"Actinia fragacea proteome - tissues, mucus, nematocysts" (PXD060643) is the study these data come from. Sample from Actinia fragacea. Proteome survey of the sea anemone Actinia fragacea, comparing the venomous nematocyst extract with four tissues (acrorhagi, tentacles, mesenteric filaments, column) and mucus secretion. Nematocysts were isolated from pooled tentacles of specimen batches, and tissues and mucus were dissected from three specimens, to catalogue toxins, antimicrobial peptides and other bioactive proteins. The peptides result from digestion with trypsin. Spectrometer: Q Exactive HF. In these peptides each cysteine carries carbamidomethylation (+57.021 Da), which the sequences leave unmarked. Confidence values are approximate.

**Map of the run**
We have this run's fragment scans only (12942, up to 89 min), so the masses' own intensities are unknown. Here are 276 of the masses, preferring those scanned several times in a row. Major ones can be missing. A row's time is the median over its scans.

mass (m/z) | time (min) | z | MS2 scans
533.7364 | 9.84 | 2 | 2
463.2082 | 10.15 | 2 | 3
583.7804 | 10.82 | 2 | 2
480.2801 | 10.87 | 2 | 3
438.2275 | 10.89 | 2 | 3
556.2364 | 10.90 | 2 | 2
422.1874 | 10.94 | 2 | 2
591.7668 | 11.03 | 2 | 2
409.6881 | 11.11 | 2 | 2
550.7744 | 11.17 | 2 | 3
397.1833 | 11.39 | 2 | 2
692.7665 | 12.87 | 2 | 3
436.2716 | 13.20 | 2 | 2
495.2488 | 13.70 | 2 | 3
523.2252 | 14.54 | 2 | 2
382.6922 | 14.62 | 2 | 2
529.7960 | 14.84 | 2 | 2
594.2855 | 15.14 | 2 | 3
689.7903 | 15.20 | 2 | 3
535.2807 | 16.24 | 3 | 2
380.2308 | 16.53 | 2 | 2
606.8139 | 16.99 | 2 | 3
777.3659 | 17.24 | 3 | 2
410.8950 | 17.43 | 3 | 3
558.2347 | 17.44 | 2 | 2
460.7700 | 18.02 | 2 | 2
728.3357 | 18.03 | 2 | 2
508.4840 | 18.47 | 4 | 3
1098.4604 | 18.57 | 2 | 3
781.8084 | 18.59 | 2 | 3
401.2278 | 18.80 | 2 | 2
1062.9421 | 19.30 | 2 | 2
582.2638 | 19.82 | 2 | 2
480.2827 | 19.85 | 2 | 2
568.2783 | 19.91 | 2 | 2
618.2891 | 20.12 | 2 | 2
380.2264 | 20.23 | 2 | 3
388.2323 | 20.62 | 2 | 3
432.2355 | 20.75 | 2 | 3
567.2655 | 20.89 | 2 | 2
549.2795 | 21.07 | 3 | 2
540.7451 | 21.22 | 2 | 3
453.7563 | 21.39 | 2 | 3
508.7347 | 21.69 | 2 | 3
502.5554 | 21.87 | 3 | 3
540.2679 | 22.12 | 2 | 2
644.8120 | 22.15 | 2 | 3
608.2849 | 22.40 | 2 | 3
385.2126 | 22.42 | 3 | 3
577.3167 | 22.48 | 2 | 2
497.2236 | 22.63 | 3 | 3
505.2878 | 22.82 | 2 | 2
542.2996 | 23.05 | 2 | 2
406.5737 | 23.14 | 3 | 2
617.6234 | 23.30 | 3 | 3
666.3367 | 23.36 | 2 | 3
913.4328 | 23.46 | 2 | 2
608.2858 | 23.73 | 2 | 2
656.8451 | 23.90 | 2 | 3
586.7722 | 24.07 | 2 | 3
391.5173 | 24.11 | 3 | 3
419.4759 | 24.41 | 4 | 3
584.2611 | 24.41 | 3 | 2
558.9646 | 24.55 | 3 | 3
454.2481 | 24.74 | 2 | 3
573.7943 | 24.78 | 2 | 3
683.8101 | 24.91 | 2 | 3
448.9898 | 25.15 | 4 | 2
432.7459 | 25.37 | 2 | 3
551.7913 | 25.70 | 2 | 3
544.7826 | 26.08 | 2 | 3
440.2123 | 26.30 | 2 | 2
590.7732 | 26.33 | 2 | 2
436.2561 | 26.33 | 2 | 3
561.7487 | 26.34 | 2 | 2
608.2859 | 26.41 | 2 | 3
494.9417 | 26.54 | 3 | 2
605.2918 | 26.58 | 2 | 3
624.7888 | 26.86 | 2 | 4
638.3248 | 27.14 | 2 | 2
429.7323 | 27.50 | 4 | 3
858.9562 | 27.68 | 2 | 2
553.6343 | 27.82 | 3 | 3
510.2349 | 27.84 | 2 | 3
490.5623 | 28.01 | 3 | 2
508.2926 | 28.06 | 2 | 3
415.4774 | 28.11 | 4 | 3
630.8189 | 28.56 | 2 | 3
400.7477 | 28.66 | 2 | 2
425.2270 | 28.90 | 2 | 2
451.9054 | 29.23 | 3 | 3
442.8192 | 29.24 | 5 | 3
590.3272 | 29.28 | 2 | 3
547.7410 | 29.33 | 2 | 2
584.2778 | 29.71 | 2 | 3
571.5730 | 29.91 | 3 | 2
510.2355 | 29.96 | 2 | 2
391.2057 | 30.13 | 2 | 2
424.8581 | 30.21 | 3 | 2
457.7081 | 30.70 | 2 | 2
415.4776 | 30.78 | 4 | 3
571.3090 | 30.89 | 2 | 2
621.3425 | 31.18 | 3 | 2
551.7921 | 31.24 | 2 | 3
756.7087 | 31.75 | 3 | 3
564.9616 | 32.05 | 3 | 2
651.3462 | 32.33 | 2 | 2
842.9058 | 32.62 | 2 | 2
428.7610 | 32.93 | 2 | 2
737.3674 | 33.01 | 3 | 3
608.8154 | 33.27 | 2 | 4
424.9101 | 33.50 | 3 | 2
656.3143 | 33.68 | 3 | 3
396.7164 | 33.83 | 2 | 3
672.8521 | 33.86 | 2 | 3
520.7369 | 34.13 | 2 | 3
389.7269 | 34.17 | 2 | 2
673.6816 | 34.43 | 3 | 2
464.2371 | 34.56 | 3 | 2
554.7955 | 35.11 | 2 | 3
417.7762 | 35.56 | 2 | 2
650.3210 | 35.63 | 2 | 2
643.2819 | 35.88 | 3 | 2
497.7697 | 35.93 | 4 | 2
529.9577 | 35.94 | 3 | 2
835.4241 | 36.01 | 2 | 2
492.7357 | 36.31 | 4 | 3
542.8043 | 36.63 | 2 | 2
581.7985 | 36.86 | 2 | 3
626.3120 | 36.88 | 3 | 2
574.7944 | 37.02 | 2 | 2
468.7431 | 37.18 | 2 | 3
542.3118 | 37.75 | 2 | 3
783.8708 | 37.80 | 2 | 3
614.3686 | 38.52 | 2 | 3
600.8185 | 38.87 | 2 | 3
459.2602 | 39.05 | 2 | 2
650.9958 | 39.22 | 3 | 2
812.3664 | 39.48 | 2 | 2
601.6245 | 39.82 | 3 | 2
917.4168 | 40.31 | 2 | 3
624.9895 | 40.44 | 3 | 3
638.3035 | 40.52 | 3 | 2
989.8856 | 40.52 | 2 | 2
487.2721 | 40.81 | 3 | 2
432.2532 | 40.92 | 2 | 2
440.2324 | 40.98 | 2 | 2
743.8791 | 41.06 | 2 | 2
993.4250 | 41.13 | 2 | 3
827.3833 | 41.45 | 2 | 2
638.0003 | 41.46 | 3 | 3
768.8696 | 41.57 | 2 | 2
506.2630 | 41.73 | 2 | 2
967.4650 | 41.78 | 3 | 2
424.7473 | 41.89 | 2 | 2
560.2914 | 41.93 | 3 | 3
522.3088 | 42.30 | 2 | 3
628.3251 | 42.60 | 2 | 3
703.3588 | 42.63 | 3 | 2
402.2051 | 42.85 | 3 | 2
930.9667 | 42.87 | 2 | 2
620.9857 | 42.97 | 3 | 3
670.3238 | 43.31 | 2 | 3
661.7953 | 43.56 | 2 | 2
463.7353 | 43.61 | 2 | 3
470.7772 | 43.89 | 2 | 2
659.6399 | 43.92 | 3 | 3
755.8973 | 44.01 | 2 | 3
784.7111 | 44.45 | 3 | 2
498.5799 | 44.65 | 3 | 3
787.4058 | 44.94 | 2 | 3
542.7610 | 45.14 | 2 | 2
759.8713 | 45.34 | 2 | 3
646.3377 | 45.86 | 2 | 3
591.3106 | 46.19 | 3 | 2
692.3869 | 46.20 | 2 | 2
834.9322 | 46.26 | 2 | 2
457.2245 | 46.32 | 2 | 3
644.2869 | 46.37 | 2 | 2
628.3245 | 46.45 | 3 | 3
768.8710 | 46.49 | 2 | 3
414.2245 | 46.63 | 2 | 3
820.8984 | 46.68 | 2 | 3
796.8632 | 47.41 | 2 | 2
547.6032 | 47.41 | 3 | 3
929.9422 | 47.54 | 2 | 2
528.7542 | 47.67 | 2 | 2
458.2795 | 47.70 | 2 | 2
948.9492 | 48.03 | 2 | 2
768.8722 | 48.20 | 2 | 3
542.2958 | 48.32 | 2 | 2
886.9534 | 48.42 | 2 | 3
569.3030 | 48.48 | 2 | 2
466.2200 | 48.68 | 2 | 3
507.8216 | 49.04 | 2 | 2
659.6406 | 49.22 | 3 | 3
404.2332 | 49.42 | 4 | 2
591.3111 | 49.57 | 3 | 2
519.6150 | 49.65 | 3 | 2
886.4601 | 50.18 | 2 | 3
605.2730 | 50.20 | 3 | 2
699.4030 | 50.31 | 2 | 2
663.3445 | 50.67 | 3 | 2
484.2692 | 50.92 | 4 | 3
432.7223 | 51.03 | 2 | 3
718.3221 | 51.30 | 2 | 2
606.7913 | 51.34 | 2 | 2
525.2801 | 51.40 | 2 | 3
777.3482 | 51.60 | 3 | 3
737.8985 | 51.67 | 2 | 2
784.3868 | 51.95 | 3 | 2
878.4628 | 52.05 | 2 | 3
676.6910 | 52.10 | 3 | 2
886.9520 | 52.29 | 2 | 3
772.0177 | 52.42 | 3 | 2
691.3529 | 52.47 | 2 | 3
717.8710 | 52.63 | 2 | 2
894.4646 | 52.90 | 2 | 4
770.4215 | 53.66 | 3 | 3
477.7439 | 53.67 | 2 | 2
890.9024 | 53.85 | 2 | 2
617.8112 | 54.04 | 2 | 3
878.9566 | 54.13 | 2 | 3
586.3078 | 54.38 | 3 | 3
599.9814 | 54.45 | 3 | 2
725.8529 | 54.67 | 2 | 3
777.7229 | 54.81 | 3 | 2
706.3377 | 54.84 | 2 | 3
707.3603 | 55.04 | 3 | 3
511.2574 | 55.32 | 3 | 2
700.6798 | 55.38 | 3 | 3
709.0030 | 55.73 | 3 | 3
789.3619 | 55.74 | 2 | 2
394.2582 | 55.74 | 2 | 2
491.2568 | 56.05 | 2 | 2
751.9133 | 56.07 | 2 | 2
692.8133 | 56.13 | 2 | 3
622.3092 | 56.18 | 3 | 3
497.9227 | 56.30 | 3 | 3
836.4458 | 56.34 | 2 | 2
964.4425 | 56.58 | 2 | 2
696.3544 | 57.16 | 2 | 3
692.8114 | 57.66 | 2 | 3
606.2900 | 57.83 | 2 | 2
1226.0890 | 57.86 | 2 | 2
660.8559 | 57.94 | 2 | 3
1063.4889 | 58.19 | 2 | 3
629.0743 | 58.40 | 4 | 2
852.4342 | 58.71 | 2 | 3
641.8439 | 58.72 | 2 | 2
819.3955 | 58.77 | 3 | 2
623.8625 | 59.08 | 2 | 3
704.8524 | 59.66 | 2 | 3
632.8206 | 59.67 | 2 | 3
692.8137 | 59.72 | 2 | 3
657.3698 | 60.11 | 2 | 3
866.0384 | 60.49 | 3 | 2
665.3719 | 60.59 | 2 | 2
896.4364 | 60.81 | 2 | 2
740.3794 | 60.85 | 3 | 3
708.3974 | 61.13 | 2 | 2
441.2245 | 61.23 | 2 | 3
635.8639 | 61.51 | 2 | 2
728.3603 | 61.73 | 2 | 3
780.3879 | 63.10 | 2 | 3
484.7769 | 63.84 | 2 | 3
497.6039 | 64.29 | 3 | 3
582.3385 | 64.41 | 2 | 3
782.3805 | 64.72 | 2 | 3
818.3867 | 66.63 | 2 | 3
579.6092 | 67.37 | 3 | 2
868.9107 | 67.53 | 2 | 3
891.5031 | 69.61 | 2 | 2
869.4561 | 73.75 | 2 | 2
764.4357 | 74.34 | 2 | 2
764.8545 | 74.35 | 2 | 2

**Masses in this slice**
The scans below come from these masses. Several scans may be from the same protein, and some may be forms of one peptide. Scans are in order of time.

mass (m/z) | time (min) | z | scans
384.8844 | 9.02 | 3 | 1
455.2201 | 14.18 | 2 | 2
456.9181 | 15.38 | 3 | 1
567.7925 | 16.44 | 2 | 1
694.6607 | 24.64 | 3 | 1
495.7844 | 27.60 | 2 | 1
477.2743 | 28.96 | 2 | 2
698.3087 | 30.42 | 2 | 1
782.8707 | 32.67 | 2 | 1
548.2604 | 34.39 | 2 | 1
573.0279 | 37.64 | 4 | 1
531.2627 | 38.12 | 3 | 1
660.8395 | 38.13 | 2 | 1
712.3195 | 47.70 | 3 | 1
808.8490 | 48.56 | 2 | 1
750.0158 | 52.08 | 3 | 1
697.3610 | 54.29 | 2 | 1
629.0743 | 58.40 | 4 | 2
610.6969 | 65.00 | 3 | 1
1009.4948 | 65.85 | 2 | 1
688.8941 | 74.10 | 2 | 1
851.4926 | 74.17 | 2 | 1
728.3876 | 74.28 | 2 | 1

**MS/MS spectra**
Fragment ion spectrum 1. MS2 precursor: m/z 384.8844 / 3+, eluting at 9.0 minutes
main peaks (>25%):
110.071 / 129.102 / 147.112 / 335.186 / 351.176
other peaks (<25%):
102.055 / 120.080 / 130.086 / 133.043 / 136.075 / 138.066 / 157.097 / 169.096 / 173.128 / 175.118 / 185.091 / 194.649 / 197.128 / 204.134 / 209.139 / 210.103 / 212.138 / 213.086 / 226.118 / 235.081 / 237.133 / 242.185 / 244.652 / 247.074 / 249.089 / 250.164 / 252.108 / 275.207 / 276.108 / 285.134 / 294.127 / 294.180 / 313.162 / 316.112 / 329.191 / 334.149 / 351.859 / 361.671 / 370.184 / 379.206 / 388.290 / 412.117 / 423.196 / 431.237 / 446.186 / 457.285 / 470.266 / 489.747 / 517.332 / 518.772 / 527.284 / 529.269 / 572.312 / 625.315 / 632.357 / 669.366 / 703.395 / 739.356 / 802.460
Likeliest peptide: VNHVADELKK (prob. 0.99)
Protein: Cytosolic non-specific dipeptidase-like isoform X1 (LOC116307316, A0A6P8J1E9, Actinia tenebrosa)
Ion assignments: {"102.055": "immonium E", "110.071": "immonium H", "129.102": "y1-H2O", "130.086": "y1-NH3", "147.112": "y1", "194.649": "y3 2+", "250.164": "y4-H2O 2+", "275.207": "y2", "316.112": "internal ADE", "334.149": "b3-NH3", "351.176": "b3", "351.859": "y9 3+", "379.206": "precursor-NH3 3+", "388.290": "y3", "423.196": "internal HVAD", "470.266": "y8 2+", "517.332": "y4", "518.772": "y9-NH3 2+", "527.284": "y9 2+", "632.357": "y5", "703.395": "y6", "802.460": "y7"}

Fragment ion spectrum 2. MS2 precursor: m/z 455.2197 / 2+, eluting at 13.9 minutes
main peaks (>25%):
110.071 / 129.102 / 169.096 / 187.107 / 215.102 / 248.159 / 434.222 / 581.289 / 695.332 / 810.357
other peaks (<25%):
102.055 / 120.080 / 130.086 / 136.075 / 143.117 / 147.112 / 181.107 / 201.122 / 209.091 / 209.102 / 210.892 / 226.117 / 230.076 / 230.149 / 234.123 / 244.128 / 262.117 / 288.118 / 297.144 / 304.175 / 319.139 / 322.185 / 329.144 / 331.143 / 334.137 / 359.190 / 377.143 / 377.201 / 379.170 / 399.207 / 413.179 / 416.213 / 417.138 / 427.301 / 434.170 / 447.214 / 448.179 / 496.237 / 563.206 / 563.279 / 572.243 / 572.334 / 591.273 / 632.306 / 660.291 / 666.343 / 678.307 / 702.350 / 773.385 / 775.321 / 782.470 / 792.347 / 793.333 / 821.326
Likeliest peptide: VDNFGETK (prob. 0.99)
Protein: Failed axon connections homolog (LOC116292858, A0A6P8HM51, Actinia tenebrosa)
Ion assignments: {"102.055": "immonium E", "120.080": "immonium F", "129.102": "y1-H2O", "130.086": "y1-NH3", "147.112": "y1", "187.107": "a2", "209.102": "y4-NH3 2+", "215.102": "b2", "230.076": "internal DN", "230.149": "y2-H2O", "234.123": "internal NF-CO", "248.159": "y2", "262.117": "internal NF", "288.118": "internal GET", "319.139": "internal NFG", "329.144": "b3", "334.137": "internal FGE", "359.190": "y3-H2O", "377.143": "internal DNF", "377.201": "y3", "416.213": "y4-H2O", "434.222": "y4", "448.179": "internal NFGE", "563.279": "y5-H2O", "581.289": "y5", "678.307": "y6-NH3", "695.332": "y6", "792.347": "y7-H2O", "793.333": "y7-NH3", "810.357": "y7"}

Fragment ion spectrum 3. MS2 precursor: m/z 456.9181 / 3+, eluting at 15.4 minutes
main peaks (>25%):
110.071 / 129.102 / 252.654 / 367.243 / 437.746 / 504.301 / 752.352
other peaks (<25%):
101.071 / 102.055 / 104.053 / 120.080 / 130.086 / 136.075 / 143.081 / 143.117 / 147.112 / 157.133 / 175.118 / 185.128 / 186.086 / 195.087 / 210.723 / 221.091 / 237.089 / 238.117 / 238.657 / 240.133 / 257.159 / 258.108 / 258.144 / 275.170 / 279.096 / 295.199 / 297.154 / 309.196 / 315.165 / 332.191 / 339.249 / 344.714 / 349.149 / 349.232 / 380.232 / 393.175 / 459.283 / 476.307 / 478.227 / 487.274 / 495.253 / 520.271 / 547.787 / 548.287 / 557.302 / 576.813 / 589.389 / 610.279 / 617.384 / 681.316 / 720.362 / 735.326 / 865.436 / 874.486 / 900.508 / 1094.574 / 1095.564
Likeliest peptide: RPLHIAADYGQK (prob. 0.99)
Protein: Myotrophin-like (LOC116286781, A0A6P8GY91, Actinia tenebrosa)
Ion assignments: {"101.071": "immonium Q", "110.071": "immonium H", "129.102": "y1-H2O", "130.086": "y1-NH3", "136.075": "immonium Y", "143.081": "internal AA", "147.112": "y1", "157.133": "internal IA-CO", "175.118": "b3-H2O 2+", "185.128": "internal IA", "186.086": "internal GQ", "221.091": "internal YG", "252.654": "b4 2+", "257.159": "y2-H2O", "258.108": "internal AAD", "258.144": "y2-NH3", "275.170": "y2", "279.096": "internal DY", "309.196": "b5 2+", "315.165": "y3-NH3", "332.191": "y3", "339.249": "a3", "344.714": "b6 2+", "349.149": "internal YGQ", "349.232": "b3-H2O", "367.243": "b3", "380.232": "b7 2+", "437.746": "b8 2+", "476.307": "a4", "478.227": "y4-NH3", "487.274": "b4-NH3", "495.253": "y4", "504.301": "b4", "547.787": "b10 2+", "548.287": "b10 2+ iso1", "589.389": "a5", "610.279": "y5", "617.384": "b5", "681.316": "y6", "735.326": "y7-NH3", "752.352": "y7", "865.436": "y8", "874.486": "b8", "1094.574": "b10"}

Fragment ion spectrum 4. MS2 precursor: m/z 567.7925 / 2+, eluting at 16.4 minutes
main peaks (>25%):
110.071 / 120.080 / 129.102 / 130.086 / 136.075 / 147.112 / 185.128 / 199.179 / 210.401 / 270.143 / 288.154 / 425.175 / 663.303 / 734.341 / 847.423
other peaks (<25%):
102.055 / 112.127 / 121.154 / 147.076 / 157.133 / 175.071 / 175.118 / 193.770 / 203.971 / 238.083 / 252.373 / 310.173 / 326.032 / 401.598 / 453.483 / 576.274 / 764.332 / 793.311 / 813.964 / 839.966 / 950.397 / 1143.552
Likeliest peptide: SSLIASHEYK (prob. 0.99)
Protein: Dipeptidyl peptidase 3 (LOC116306260, A0A6P8IXL7, Actinia tenebrosa)
Ion assignments: {"102.055": "immonium E", "110.071": "immonium H", "129.102": "y1-H2O", "130.086": "y1-NH3", "136.075": "immonium Y", "147.076": "a2", "147.112": "y1", "157.133": "internal IA-CO", "175.071": "b2", "185.128": "internal IA", "270.143": "b3-H2O", "288.154": "b3", "310.173": "y2", "425.175": "internal ASHE", "576.274": "y4", "663.303": "y5", "734.341": "y6", "847.423": "y7"}

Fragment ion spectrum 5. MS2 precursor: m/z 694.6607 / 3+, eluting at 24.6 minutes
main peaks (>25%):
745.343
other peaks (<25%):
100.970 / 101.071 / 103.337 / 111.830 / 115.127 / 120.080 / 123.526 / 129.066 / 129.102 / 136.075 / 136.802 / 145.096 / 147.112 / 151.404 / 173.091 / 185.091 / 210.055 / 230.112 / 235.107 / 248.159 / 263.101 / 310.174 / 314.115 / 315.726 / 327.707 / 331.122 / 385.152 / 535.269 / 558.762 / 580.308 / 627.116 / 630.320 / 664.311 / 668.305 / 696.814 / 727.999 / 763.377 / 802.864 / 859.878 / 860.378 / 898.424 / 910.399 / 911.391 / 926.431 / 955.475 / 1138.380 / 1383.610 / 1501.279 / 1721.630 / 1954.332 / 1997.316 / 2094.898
Likeliest peptide: GATPN[Deamidated]GKAPDGSTYVEASETK via the M+1 peak (prob. 0.90)
Protein: Myotrophin-like (LOC116286781, A0A6P8GY91, Actinia tenebrosa)
Ion assignments: {"101.071": "a2", "129.066": "b2", "129.102": "y1-H2O", "136.075": "immonium Y", "147.112": "y1", "230.112": "b3", "248.159": "y2", "535.269": "y5", "664.311": "y6", "763.377": "y7", "1383.610": "y13"}

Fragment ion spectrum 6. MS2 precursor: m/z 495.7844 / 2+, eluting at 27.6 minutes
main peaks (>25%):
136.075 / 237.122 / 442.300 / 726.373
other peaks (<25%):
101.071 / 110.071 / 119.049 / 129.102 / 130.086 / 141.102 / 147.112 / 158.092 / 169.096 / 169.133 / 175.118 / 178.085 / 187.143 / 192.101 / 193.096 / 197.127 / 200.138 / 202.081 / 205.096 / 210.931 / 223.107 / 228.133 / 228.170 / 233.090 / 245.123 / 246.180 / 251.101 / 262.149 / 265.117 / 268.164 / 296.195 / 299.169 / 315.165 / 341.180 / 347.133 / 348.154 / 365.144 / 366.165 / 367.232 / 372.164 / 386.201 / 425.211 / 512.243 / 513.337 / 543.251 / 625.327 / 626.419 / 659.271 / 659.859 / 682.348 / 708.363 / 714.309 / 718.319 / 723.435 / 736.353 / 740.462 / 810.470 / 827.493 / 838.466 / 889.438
Likeliest peptide: YSNLAPVVK (prob. 0.99)
Protein: Failed axon connections homolog (LOC116292858, A0A6P8HM51, Actinia tenebrosa)
Ion assignments: {"129.102": "y1-H2O", "130.086": "y1-NH3", "136.075": "immonium Y", "141.102": "internal AP-CO", "147.112": "y1", "169.096": "internal AP", "169.133": "internal PV-CO", "197.127": "internal PV", "200.138": "internal NL-CO", "202.081": "internal SN", "223.107": "a2", "228.133": "internal NL", "228.170": "y2-H2O", "233.090": "b2-H2O", "246.180": "y2", "251.101": "b2", "268.164": "internal APV", "296.195": "internal PVV", "299.169": "internal NLA", "315.165": "internal SNL", "347.133": "b3-H2O", "365.144": "b3", "367.232": "internal APVV", "386.201": "internal SNLA", "442.300": "y4", "513.337": "y5", "626.419": "y6", "723.435": "y7-NH3", "740.462": "y7", "810.470": "y8-NH3", "827.493": "y8"}

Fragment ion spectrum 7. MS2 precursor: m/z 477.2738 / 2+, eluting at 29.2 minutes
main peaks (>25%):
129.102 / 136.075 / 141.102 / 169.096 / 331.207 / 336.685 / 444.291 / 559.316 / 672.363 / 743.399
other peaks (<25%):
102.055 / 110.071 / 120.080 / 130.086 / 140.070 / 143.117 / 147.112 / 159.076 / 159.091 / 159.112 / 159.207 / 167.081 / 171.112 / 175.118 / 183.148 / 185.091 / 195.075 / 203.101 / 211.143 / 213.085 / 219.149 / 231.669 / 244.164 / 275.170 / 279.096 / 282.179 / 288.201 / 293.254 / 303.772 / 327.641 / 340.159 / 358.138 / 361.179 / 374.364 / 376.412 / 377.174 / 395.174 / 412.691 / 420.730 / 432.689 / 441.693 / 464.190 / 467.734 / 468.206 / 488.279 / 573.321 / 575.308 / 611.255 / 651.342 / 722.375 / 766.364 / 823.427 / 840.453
Likeliest peptide: LPAPSAELR (prob. 0.99)
Protein: Collagen alpha-1(XII) chain-like (LOC116300524, A0A6P8ICG7, Actinia tenebrosa)
Ion assignments: {"102.055": "immonium E", "175.118": "y1", "183.148": "a2", "211.143": "b2", "282.179": "b3", "288.201": "y2", "336.685": "y6 2+", "420.730": "y8 2+", "488.279": "y4", "575.308": "y5", "672.363": "y6", "743.399": "y7", "823.427": "y8-NH3", "840.453": "y8"}

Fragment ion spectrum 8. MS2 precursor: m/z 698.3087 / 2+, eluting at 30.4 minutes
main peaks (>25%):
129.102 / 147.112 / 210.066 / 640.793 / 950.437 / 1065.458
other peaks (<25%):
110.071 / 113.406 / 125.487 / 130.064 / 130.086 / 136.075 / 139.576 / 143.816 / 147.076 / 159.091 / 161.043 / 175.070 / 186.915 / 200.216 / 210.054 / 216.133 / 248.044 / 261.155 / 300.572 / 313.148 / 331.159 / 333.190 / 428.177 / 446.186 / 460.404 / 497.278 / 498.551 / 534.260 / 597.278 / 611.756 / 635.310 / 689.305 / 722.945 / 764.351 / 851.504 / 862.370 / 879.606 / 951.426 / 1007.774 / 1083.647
Likeliest peptide: unknown

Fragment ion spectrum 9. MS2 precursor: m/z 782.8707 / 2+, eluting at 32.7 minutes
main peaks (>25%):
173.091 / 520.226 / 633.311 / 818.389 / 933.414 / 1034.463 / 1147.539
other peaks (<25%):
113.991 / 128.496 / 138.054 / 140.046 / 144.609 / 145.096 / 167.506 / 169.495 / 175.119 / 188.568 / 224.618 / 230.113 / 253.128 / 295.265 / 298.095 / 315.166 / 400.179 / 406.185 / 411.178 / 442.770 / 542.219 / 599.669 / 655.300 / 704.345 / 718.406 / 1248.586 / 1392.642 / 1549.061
Likeliest peptide: TAGSTLTDNALNCAR (prob. 0.99)
Protein: Collagen alpha-1(XII) chain-like (LOC116300524, A0A6P8ICG7, Actinia tenebrosa)
Ion assignments: {"145.096": "a2", "173.091": "b2", "175.119": "y1", "230.113": "b3", "400.179": "b5-H2O", "406.185": "y3", "520.226": "y4", "633.311": "y5", "704.345": "y6", "818.389": "y7", "933.414": "y8", "1034.463": "y9", "1147.539": "y10", "1248.586": "y11", "1392.642": "y13"}

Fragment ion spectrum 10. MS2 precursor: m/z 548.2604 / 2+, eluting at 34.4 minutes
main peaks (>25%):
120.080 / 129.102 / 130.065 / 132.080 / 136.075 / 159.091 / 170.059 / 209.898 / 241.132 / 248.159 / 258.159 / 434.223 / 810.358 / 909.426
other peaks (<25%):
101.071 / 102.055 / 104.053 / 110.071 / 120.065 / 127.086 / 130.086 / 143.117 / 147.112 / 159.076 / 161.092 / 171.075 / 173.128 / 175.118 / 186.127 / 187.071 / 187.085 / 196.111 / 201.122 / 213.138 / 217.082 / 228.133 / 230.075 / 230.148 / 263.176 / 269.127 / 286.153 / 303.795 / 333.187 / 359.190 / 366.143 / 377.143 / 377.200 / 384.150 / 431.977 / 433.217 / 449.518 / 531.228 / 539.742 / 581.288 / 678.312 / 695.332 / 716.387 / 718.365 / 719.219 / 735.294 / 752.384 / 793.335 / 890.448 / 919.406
Compared with scan 2, the neutral mass is about 186.08 Da heavier. Recurring here: that scan's y1, y2, y3, y4, y5, y6 and y7.
Likeliest peptide: WVDNFGETK (prob. 0.99)
Protein: Failed axon connections homolog (LOC116292858, A0A6P8HM51, Actinia tenebrosa)
Ion assignments: {"102.055": "immonium E", "120.080": "immonium F", "129.102": "y1-H2O", "130.086": "y1-NH3", "147.112": "y1", "159.076": "internal GE-CO", "159.091": "immonium W", "187.071": "internal GE", "230.075": "internal DN", "230.148": "y2-H2O", "248.159": "y2", "258.159": "a2", "286.153": "b2", "359.190": "y3-H2O", "377.143": "internal DNF", "377.200": "y3", "434.223": "y4", "539.742": "precursor-NH3 2+", "581.288": "y5", "678.312": "y6-NH3", "695.332": "y6", "793.335": "y7-NH3", "810.358": "y7", "909.426": "y8"}

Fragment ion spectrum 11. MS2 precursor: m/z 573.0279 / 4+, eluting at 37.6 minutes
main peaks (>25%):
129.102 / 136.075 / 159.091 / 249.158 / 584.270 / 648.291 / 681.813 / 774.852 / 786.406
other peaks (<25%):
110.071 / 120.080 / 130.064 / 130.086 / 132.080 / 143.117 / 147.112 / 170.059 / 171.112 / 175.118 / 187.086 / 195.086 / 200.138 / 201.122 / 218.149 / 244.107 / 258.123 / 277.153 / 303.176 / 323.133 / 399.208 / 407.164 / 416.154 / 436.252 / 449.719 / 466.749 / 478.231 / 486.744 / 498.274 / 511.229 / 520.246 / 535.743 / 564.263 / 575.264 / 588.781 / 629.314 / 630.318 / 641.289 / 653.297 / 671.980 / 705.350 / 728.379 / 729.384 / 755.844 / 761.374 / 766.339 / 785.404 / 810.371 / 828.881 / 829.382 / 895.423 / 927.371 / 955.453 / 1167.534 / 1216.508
Likeliest peptide: YLNNKFDLNPDGHLSEEQR (prob. 0.99)
Protein: Failed axon connections homolog (LOC116292858, A0A6P8HM51, Actinia tenebrosa)
Ion assignments: {"110.071": "immonium H", "120.080": "immonium F", "136.075": "immonium Y", "175.118": "y1", "195.086": "internal GH", "201.122": "internal LS", "249.158": "a2", "277.153": "b2", "303.176": "y2", "407.164": "internal PDGH", "449.719": "y7 2+", "478.231": "y8 2+", "520.246": "internal PDGHL", "535.743": "y9 2+", "575.264": "y10-H2O 2+", "584.270": "y10 2+", "641.289": "y11 2+", "648.291": "y5", "761.374": "y6", "828.881": "y14 2+", "829.382": "y14 2+ iso1", "895.423": "b7", "955.453": "y8", "1167.534": "y10"}

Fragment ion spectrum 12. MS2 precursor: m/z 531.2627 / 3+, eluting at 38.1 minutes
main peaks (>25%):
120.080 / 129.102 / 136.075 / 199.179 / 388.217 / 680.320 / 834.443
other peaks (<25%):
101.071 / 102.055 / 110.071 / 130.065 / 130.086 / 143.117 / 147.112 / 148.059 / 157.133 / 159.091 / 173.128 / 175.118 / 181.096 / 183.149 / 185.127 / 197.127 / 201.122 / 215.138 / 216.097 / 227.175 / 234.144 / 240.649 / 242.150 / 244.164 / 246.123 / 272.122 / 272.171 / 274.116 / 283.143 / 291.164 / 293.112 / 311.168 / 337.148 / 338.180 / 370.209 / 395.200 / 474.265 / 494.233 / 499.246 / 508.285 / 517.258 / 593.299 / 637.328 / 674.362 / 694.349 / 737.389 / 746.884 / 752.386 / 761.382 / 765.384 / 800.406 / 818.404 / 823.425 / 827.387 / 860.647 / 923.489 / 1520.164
Likeliest peptide: SIHGIEGAFYEPGSK (prob. 0.99)
Protein: Cytosolic non-specific dipeptidase-like isoform X1 (LOC116307316, A0A6P8J1E9, Actinia tenebrosa)
Ion assignments: {"102.055": "immonium E", "110.071": "immonium H", "120.080": "immonium F", "129.102": "y1-H2O", "130.086": "y1-NH3", "136.075": "immonium Y", "147.112": "y1", "173.128": "a2", "201.122": "b2", "234.144": "y2", "291.164": "y3", "293.112": "internal YE", "338.180": "b3", "370.209": "y4-H2O", "388.217": "y4", "395.200": "b4", "499.246": "y5-H2O", "508.285": "b5", "517.258": "y5", "637.328": "b6", "680.320": "y6", "694.349": "b7", "737.389": "a8", "765.384": "b8", "827.387": "y7"}

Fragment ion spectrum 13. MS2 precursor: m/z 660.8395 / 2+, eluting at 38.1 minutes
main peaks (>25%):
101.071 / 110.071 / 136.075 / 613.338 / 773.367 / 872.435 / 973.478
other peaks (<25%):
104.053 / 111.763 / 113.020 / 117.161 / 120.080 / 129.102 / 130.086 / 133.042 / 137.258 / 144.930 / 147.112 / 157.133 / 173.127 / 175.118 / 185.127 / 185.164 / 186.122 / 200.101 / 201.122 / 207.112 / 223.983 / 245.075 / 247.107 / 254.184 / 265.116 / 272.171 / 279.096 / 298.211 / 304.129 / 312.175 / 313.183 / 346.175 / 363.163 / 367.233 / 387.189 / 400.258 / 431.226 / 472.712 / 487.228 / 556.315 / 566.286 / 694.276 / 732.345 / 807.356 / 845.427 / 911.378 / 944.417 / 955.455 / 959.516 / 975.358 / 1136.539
Likeliest peptide: ALYTVCGGINPR (prob. 0.99)
Protein: Malic enzyme (LOC116304475, A0A6P8ISW7, Actinia tenebrosa)
Ion assignments: {"133.042": "immonium C(cam)", "136.075": "immonium Y", "157.133": "a2", "173.127": "internal TV-CO", "175.118": "y1", "185.127": "b2", "201.122": "internal TV", "247.107": "internal YT-H2O", "265.116": "internal YT", "272.171": "y2", "387.189": "y7 2+", "431.226": "b4-H2O", "556.315": "y5", "613.338": "y6", "773.367": "y7", "872.435": "y8", "973.478": "y9", "1136.539": "y10"}

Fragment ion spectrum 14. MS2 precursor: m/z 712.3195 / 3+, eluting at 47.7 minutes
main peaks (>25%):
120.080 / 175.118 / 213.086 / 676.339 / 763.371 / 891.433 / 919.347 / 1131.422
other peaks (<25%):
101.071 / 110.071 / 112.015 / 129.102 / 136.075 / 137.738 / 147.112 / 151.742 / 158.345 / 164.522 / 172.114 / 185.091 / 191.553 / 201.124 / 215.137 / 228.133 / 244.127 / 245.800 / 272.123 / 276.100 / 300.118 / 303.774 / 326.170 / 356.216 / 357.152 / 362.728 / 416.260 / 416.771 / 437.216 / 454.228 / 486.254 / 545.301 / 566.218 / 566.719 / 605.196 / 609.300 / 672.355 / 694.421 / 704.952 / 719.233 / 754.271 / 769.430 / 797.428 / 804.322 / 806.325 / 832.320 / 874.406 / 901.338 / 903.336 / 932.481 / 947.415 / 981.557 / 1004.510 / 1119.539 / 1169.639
Likeliest peptide: FCCHGGLSPDLQSMEQIR (prob. 0.99)
Protein: Serine/threonine-protein phosphatase (LOC116287876, A0A6P8HCM8, Actinia tenebrosa)
Ion assignments: {"101.071": "immonium Q", "110.071": "immonium H", "120.080": "immonium F", "175.118": "y1", "185.091": "internal SP", "201.124": "internal LS", "213.086": "internal PD", "228.133": "internal GGL", "300.118": "internal SPD", "326.170": "internal PDL", "416.260": "y3", "437.216": "y7-H2O 2+", "454.228": "internal PDLQ", "545.301": "y4", "566.218": "b10 2+", "605.196": "b4", "676.339": "y5", "719.233": "b6", "763.371": "y6", "804.322": "a7", "832.320": "b7", "874.406": "y7-NH3", "891.433": "y7", "901.338": "b8-H2O", "919.347": "b8", "1004.510": "y8", "1119.539": "y9", "1131.422": "b10"}

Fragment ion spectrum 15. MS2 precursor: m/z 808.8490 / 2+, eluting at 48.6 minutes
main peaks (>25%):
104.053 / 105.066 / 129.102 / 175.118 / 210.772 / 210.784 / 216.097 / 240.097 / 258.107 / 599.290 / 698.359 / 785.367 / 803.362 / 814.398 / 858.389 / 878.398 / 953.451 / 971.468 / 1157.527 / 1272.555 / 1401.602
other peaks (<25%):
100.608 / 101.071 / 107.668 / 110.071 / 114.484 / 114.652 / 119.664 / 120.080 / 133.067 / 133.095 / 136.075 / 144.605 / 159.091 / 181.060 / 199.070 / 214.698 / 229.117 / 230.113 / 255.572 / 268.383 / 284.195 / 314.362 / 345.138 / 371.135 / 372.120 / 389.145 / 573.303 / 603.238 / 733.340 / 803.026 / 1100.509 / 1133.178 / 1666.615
Likeliest peptide: SQEDGEICVGGYFR (prob. 0.90)
Protein: Collagen alpha-1(XII) chain-like (LOC116300524, A0A6P8ICG7, Actinia tenebrosa)
Ion assignments: {"101.071": "immonium Q", "120.080": "immonium F", "136.075": "immonium Y", "175.118": "y1", "199.070": "b2-NH3", "216.097": "b2", "230.113": "internal QE-CO", "240.097": "internal QE-H2O", "258.107": "internal QE", "345.138": "b3", "599.290": "y5", "698.359": "y6", "858.389": "y7", "971.468": "y8", "1100.509": "y9", "1157.527": "y10", "1272.555": "y11", "1401.602": "y12"}

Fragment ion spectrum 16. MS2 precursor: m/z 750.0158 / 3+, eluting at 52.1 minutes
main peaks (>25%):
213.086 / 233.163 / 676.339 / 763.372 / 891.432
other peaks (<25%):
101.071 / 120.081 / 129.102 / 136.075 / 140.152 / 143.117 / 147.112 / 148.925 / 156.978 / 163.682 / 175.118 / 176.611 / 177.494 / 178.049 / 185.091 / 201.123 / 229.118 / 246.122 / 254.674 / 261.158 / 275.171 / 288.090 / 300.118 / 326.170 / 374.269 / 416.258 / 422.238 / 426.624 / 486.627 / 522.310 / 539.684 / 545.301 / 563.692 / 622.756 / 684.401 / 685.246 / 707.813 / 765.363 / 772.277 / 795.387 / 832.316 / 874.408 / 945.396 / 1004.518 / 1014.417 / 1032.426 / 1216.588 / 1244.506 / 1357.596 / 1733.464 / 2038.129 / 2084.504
Compared with scan 14, the neutral mass is about 113.09 Da heavier. Recurring here: scan 14's y1, y3, y4, y5, y6, y7 and y8. Moved by the same mass, divided by the ion's charge: scan 14's b6 to 832.316 (b7 here), b7 to 945.396 (b8 here), b8 to 1032.426 (b9 here), b10 to 1244.506 (b11 here), b10 2+ to 622.756 (b11 2+ here).
Likeliest peptide: IFCCHGGLSPDLQSMEQIR (prob. 0.99)
Protein: Serine/threonine-protein phosphatase (LOC116287876, A0A6P8HCM8, Actinia tenebrosa)
Ion assignments: {"101.071": "immonium Q", "120.081": "immonium F", "175.118": "y1", "185.091": "internal SP", "201.123": "internal LS", "213.086": "internal PD", "229.118": "internal DL", "233.163": "a2", "261.158": "b2", "300.118": "internal SPD", "326.170": "internal PDL", "416.258": "y3", "545.301": "y4", "622.756": "b11 2+", "676.339": "y5", "763.372": "y6", "832.316": "b7", "874.408": "y7-NH3", "891.432": "y7", "945.396": "b8", "1004.518": "y8", "1014.417": "b9-H2O", "1032.426": "b9", "1216.588": "y10", "1244.506": "b11", "1357.596": "b12"}

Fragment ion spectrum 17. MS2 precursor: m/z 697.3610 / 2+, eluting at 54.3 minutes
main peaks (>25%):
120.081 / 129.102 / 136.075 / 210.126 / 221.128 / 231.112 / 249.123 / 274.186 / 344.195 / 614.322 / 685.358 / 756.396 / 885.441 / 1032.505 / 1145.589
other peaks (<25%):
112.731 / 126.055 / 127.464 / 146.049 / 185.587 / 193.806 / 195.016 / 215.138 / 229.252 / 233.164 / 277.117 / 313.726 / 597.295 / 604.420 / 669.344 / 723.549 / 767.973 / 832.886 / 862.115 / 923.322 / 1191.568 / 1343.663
Likeliest peptide: FTIFEAAPQDVR (prob. 0.99)
Protein: Serine/threonine-protein phosphatase (LOC116287271, A0A6P8HBC2, Actinia tenebrosa)
Ion assignments: {"120.081": "immonium F", "215.138": "internal TI", "221.128": "a2", "231.112": "b2-H2O", "249.123": "b2", "274.186": "y2", "277.117": "internal FE", "344.195": "b3-H2O", "597.295": "y5-NH3", "614.322": "y5", "685.358": "y6", "756.396": "y7", "885.441": "y8", "1032.505": "y9", "1145.589": "y10"}

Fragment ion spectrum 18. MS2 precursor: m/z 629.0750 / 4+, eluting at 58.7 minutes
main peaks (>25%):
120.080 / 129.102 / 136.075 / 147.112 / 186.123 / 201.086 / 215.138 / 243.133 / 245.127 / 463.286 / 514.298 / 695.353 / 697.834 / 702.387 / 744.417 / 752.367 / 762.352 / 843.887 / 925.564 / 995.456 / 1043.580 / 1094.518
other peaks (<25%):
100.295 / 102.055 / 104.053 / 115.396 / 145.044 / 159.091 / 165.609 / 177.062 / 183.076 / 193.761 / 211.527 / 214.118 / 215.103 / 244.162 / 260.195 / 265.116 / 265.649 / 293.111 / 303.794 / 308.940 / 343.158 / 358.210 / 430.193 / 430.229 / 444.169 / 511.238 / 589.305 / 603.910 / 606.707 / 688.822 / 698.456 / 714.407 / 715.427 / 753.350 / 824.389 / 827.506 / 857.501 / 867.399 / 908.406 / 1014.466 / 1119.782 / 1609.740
Likeliest peptide: VKLPFIEYEGDKVQDANFCIK (prob. 0.99)
Protein: Failed axon connections homolog (LOC116292858, A0A6P8HM51, Actinia tenebrosa)
Ion assignments: {"102.055": "immonium E", "120.080": "immonium F", "129.102": "y1-H2O", "136.075": "immonium Y", "147.112": "y1", "260.195": "y2", "343.158": "internal VQD", "358.210": "internal LPF", "430.193": "internal EGDK", "688.822": "y12-H2O 2+", "697.834": "y12 2+", "698.456": "b6", "752.367": "y6", "753.350": "y13-H2O 2+", "762.352": "y13 2+", "827.506": "b7", "843.887": "y14 2+", "867.399": "y7", "908.406": "y15 2+", "995.456": "y8", "1094.518": "y9"}

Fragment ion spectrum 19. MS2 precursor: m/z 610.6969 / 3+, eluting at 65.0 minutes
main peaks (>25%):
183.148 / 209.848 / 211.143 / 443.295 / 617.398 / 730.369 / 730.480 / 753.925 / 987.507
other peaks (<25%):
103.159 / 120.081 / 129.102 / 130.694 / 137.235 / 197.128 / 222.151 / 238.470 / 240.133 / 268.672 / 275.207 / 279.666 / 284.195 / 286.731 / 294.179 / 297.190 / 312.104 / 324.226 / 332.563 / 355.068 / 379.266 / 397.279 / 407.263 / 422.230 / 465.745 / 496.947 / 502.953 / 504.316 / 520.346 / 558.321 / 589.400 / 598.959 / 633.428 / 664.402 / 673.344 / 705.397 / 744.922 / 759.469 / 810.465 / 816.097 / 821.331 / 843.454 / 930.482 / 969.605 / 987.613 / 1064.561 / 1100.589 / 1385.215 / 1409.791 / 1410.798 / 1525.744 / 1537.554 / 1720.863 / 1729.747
Likeliest peptide: LPLPPVILGSLGDDPAKK (prob. 0.99)
Protein: Cytosolic non-specific dipeptidase-like isoform X1 (LOC116307316, A0A6P8J1E9, Actinia tenebrosa)
Ion assignments: {"129.102": "y1-H2O", "183.148": "a2", "197.128": "internal PV", "211.143": "b2", "222.151": "y4 2+", "275.207": "y2", "279.666": "y5 2+", "284.195": "internal ILG", "294.179": "internal PPV", "297.190": "internal PAK", "324.226": "b3", "407.263": "internal LPPV", "422.230": "y8 2+", "443.295": "y4", "465.745": "y9 2+", "502.953": "y15 3+", "504.316": "internal PLPPV", "520.346": "internal PPVIL", "558.321": "y5", "589.400": "a6", "617.398": "b6", "673.344": "y6", "705.397": "y14 2+", "730.369": "y7", "730.480": "b7", "744.922": "y15-H2O 2+", "753.925": "y15 2+", "810.465": "y16 2+", "843.454": "y8", "930.482": "y9", "969.605": "b10-H2O", "987.507": "y10", "987.613": "b10", "1100.589": "y11", "1409.791": "y14", "1410.798": "y14 iso1"}

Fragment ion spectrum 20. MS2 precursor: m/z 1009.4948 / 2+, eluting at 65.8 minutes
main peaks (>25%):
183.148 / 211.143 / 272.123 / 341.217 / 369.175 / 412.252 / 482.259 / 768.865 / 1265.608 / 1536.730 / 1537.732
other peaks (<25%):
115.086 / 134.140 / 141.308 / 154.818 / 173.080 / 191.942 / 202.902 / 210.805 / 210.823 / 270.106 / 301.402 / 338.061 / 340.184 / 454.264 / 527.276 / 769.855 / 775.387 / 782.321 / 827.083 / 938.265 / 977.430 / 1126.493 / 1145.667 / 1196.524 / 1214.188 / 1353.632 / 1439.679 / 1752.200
Likeliest peptide: VGDPLPSSPMYVFTDAPPK (prob. 0.90)
Protein: Uncharacterized protein LOC116296163 isoform X1 (LOC116296163, A0A6P8I4Z4, Actinia tenebrosa)
Ion assignments: {"183.148": "internal PL-CO", "211.143": "internal PL", "270.106": "internal GDP", "272.123": "b3", "341.217": "y3", "369.175": "b4", "412.252": "y4", "454.264": "a5", "482.259": "b5", "527.276": "y5", "768.865": "y14 2+", "775.387": "y7", "1265.608": "y11", "1439.679": "y13", "1536.730": "y14", "1537.732": "y14 iso1"}

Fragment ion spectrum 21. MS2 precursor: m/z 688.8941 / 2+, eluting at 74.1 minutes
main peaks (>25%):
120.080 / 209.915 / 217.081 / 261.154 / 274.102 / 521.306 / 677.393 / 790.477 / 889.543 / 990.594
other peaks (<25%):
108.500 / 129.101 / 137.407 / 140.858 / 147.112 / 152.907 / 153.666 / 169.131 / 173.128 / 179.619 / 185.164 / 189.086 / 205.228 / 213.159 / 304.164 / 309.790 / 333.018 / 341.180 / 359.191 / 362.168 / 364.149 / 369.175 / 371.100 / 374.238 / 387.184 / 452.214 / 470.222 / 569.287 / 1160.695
Likeliest peptide: no reliable match

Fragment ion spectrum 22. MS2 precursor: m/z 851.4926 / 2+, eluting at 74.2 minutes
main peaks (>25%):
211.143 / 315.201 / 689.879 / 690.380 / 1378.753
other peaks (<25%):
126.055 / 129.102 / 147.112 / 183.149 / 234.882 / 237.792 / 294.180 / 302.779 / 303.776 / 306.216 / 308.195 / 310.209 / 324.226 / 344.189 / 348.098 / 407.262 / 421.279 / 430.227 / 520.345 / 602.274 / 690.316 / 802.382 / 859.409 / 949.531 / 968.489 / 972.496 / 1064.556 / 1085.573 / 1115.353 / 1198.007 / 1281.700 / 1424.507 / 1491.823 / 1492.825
Relative to scan 19, this peptide measures about 128.10 Da lighter. Shared peaks include scan 19's b2 and b3. Moved by the same mass: that scan's y2 to 147.112 (y1 here), y4 to 315.201 (y3 here), y5 to 430.227 (y4 here), y7 to 602.274 (y6 here), y9 to 802.382 (y8 here).
Likeliest peptide: LPLPPVILGSLGDDPAK (prob. 0.99)
Protein: Cytosolic non-specific dipeptidase-like isoform X1 (LOC116307316, A0A6P8J1E9, Actinia tenebrosa)
Ion assignments: {"129.102": "y1-H2O", "147.112": "y1", "183.149": "a2", "211.143": "b2", "294.180": "internal PPV", "306.216": "b3-H2O", "308.195": "internal PLP", "310.209": "internal PVI", "315.201": "y3", "324.226": "b3", "407.262": "internal LPPV", "421.279": "b4", "430.227": "y4", "520.345": "internal PPVIL", "602.274": "y6", "689.879": "y14 2+", "690.380": "y14 2+ iso1", "802.382": "y8", "859.409": "y9", "972.496": "y10", "1085.573": "y11", "1281.700": "y13", "1378.753": "y14", "1491.823": "y15", "1492.825": "y15 iso1"}

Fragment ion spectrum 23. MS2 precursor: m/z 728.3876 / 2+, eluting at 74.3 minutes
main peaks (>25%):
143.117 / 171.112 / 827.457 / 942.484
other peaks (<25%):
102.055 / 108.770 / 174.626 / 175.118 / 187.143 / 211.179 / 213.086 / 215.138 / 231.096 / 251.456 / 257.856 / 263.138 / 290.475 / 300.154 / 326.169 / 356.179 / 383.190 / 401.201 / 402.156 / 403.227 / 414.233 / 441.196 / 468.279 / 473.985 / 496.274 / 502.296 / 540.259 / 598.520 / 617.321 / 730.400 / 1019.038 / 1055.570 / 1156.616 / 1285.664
Likeliest peptide: GLETLDPLDVLDR (prob. 0.99)
Protein: Uncharacterized protein LOC116291913 (LOC116291913, A0A6P8HGN3, Actinia tenebrosa)
Ion assignments: {"102.055": "immonium E", "143.117": "a2", "171.112": "b2", "175.118": "y1", "187.143": "internal TL-CO", "213.086": "internal DP", "215.138": "internal TL", "231.096": "internal ET", "300.154": "b3", "326.169": "internal LDP", "383.190": "b4-H2O", "401.201": "b4", "403.227": "y3", "414.233": "y7 2+", "441.196": "internal DPLD", "496.274": "b5-H2O", "502.296": "y4", "617.321": "y5", "730.400": "y6", "827.457": "y7", "942.484": "y8", "1055.570": "y9", "1156.616": "y10", "1285.664": "y11"}

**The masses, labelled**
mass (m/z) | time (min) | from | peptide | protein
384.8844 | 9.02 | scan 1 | VNHVADELKK | Cytosolic non-specific dipeptidase-like isoform X1 (A0A6P8J1E9)
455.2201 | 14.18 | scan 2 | VDNFGETK | Failed axon connections homolog (A0A6P8HM51)
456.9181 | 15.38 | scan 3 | RPLHIAADYGQK | Myotrophin-like (A0A6P8GY91)
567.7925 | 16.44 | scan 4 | SSLIASHEYK | Dipeptidyl peptidase 3 (A0A6P8IXL7)
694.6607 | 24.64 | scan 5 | GATPN[Deamidated]GKAPDGSTYVEASETK via the M+1 peak | Myotrophin-like (A0A6P8GY91)
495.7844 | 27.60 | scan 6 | YSNLAPVVK | Failed axon connections homolog (A0A6P8HM51)
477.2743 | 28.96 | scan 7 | LPAPSAELR | Collagen alpha-1(XII) chain-like (A0A6P8ICG7)
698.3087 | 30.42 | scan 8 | unknown | -
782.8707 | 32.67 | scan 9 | TAGSTLTDNALNCAR | Collagen alpha-1(XII) chain-like (A0A6P8ICG7)
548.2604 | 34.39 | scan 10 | WVDNFGETK | Failed axon connections homolog (A0A6P8HM51)
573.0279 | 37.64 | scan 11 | YLNNKFDLNPDGHLSEEQR | Failed axon connections homolog (A0A6P8HM51)
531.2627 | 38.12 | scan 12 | SIHGIEGAFYEPGSK | Cytosolic non-specific dipeptidase-like isoform X1 (A0A6P8J1E9)
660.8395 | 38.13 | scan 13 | ALYTVCGGINPR | Malic enzyme (A0A6P8ISW7)
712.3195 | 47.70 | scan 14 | FCCHGGLSPDLQSMEQIR | Serine/threonine-protein phosphatase (A0A6P8HCM8)
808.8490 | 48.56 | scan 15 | SQEDGEICVGGYFR | Collagen alpha-1(XII) chain-like (A0A6P8ICG7)
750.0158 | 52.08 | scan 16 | IFCCHGGLSPDLQSMEQIR | Serine/threonine-protein phosphatase (A0A6P8HCM8)
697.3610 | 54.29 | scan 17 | FTIFEAAPQDVR | Serine/threonine-protein phosphatase (A0A6P8HBC2)
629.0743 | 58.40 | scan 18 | VKLPFIEYEGDKVQDANFCIK | Failed axon connections homolog (A0A6P8HM51)
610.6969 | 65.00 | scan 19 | LPLPPVILGSLGDDPAKK | Cytosolic non-specific dipeptidase-like isoform X1 (A0A6P8J1E9)
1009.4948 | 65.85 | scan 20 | VGDPLPSSPMYVFTDAPPK | Uncharacterized protein LOC116296163 isoform X1 (A0A6P8I4Z4)
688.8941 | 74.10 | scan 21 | unknown | -
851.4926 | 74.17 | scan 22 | LPLPPVILGSLGDDPAK | Cytosolic non-specific dipeptidase-like isoform X1 (A0A6P8J1E9)
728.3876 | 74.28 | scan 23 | GLETLDPLDVLDR | Uncharacterized protein LOC116291913 (A0A6P8HGN3)

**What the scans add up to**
- Scans 1, 12, 19 and 22: 4 peptides of Cytosolic non-specific dipeptidase-like isoform X1 (LOC116307316, A0A6P8J1E9, Actinia tenebrosa). These scans cover residues 47-56, 77-94 and 317-331 of its 475 residues.
- Scans 2, 6, 10, 11 and 18: 5 peptides of Failed axon connections homolog (LOC116292858, A0A6P8HM51, Actinia tenebrosa). These scans cover residues 111-150, 173-181 and 184-192 of its 402 residues.
- Scans 3 and 5: 2 peptides of Myotrophin-like (LOC116286781, A0A6P8GY91, Actinia tenebrosa). These scans cover residues 37-48 and 91-111 of its 123 residues.
- Scans 7, 9 and 15: 3 peptides of Collagen alpha-1(XII) chain-like (LOC116300524, A0A6P8ICG7, Actinia tenebrosa). These scans cover residues 130-143, 252-266 and 297-305 of its 362 residues.
- Scans 14 and 16: 2 peptides of Serine/threonine-protein phosphatase (LOC116287876, A0A6P8HCM8, Actinia tenebrosa). These scans cover residues 169-187 of its 328 residues.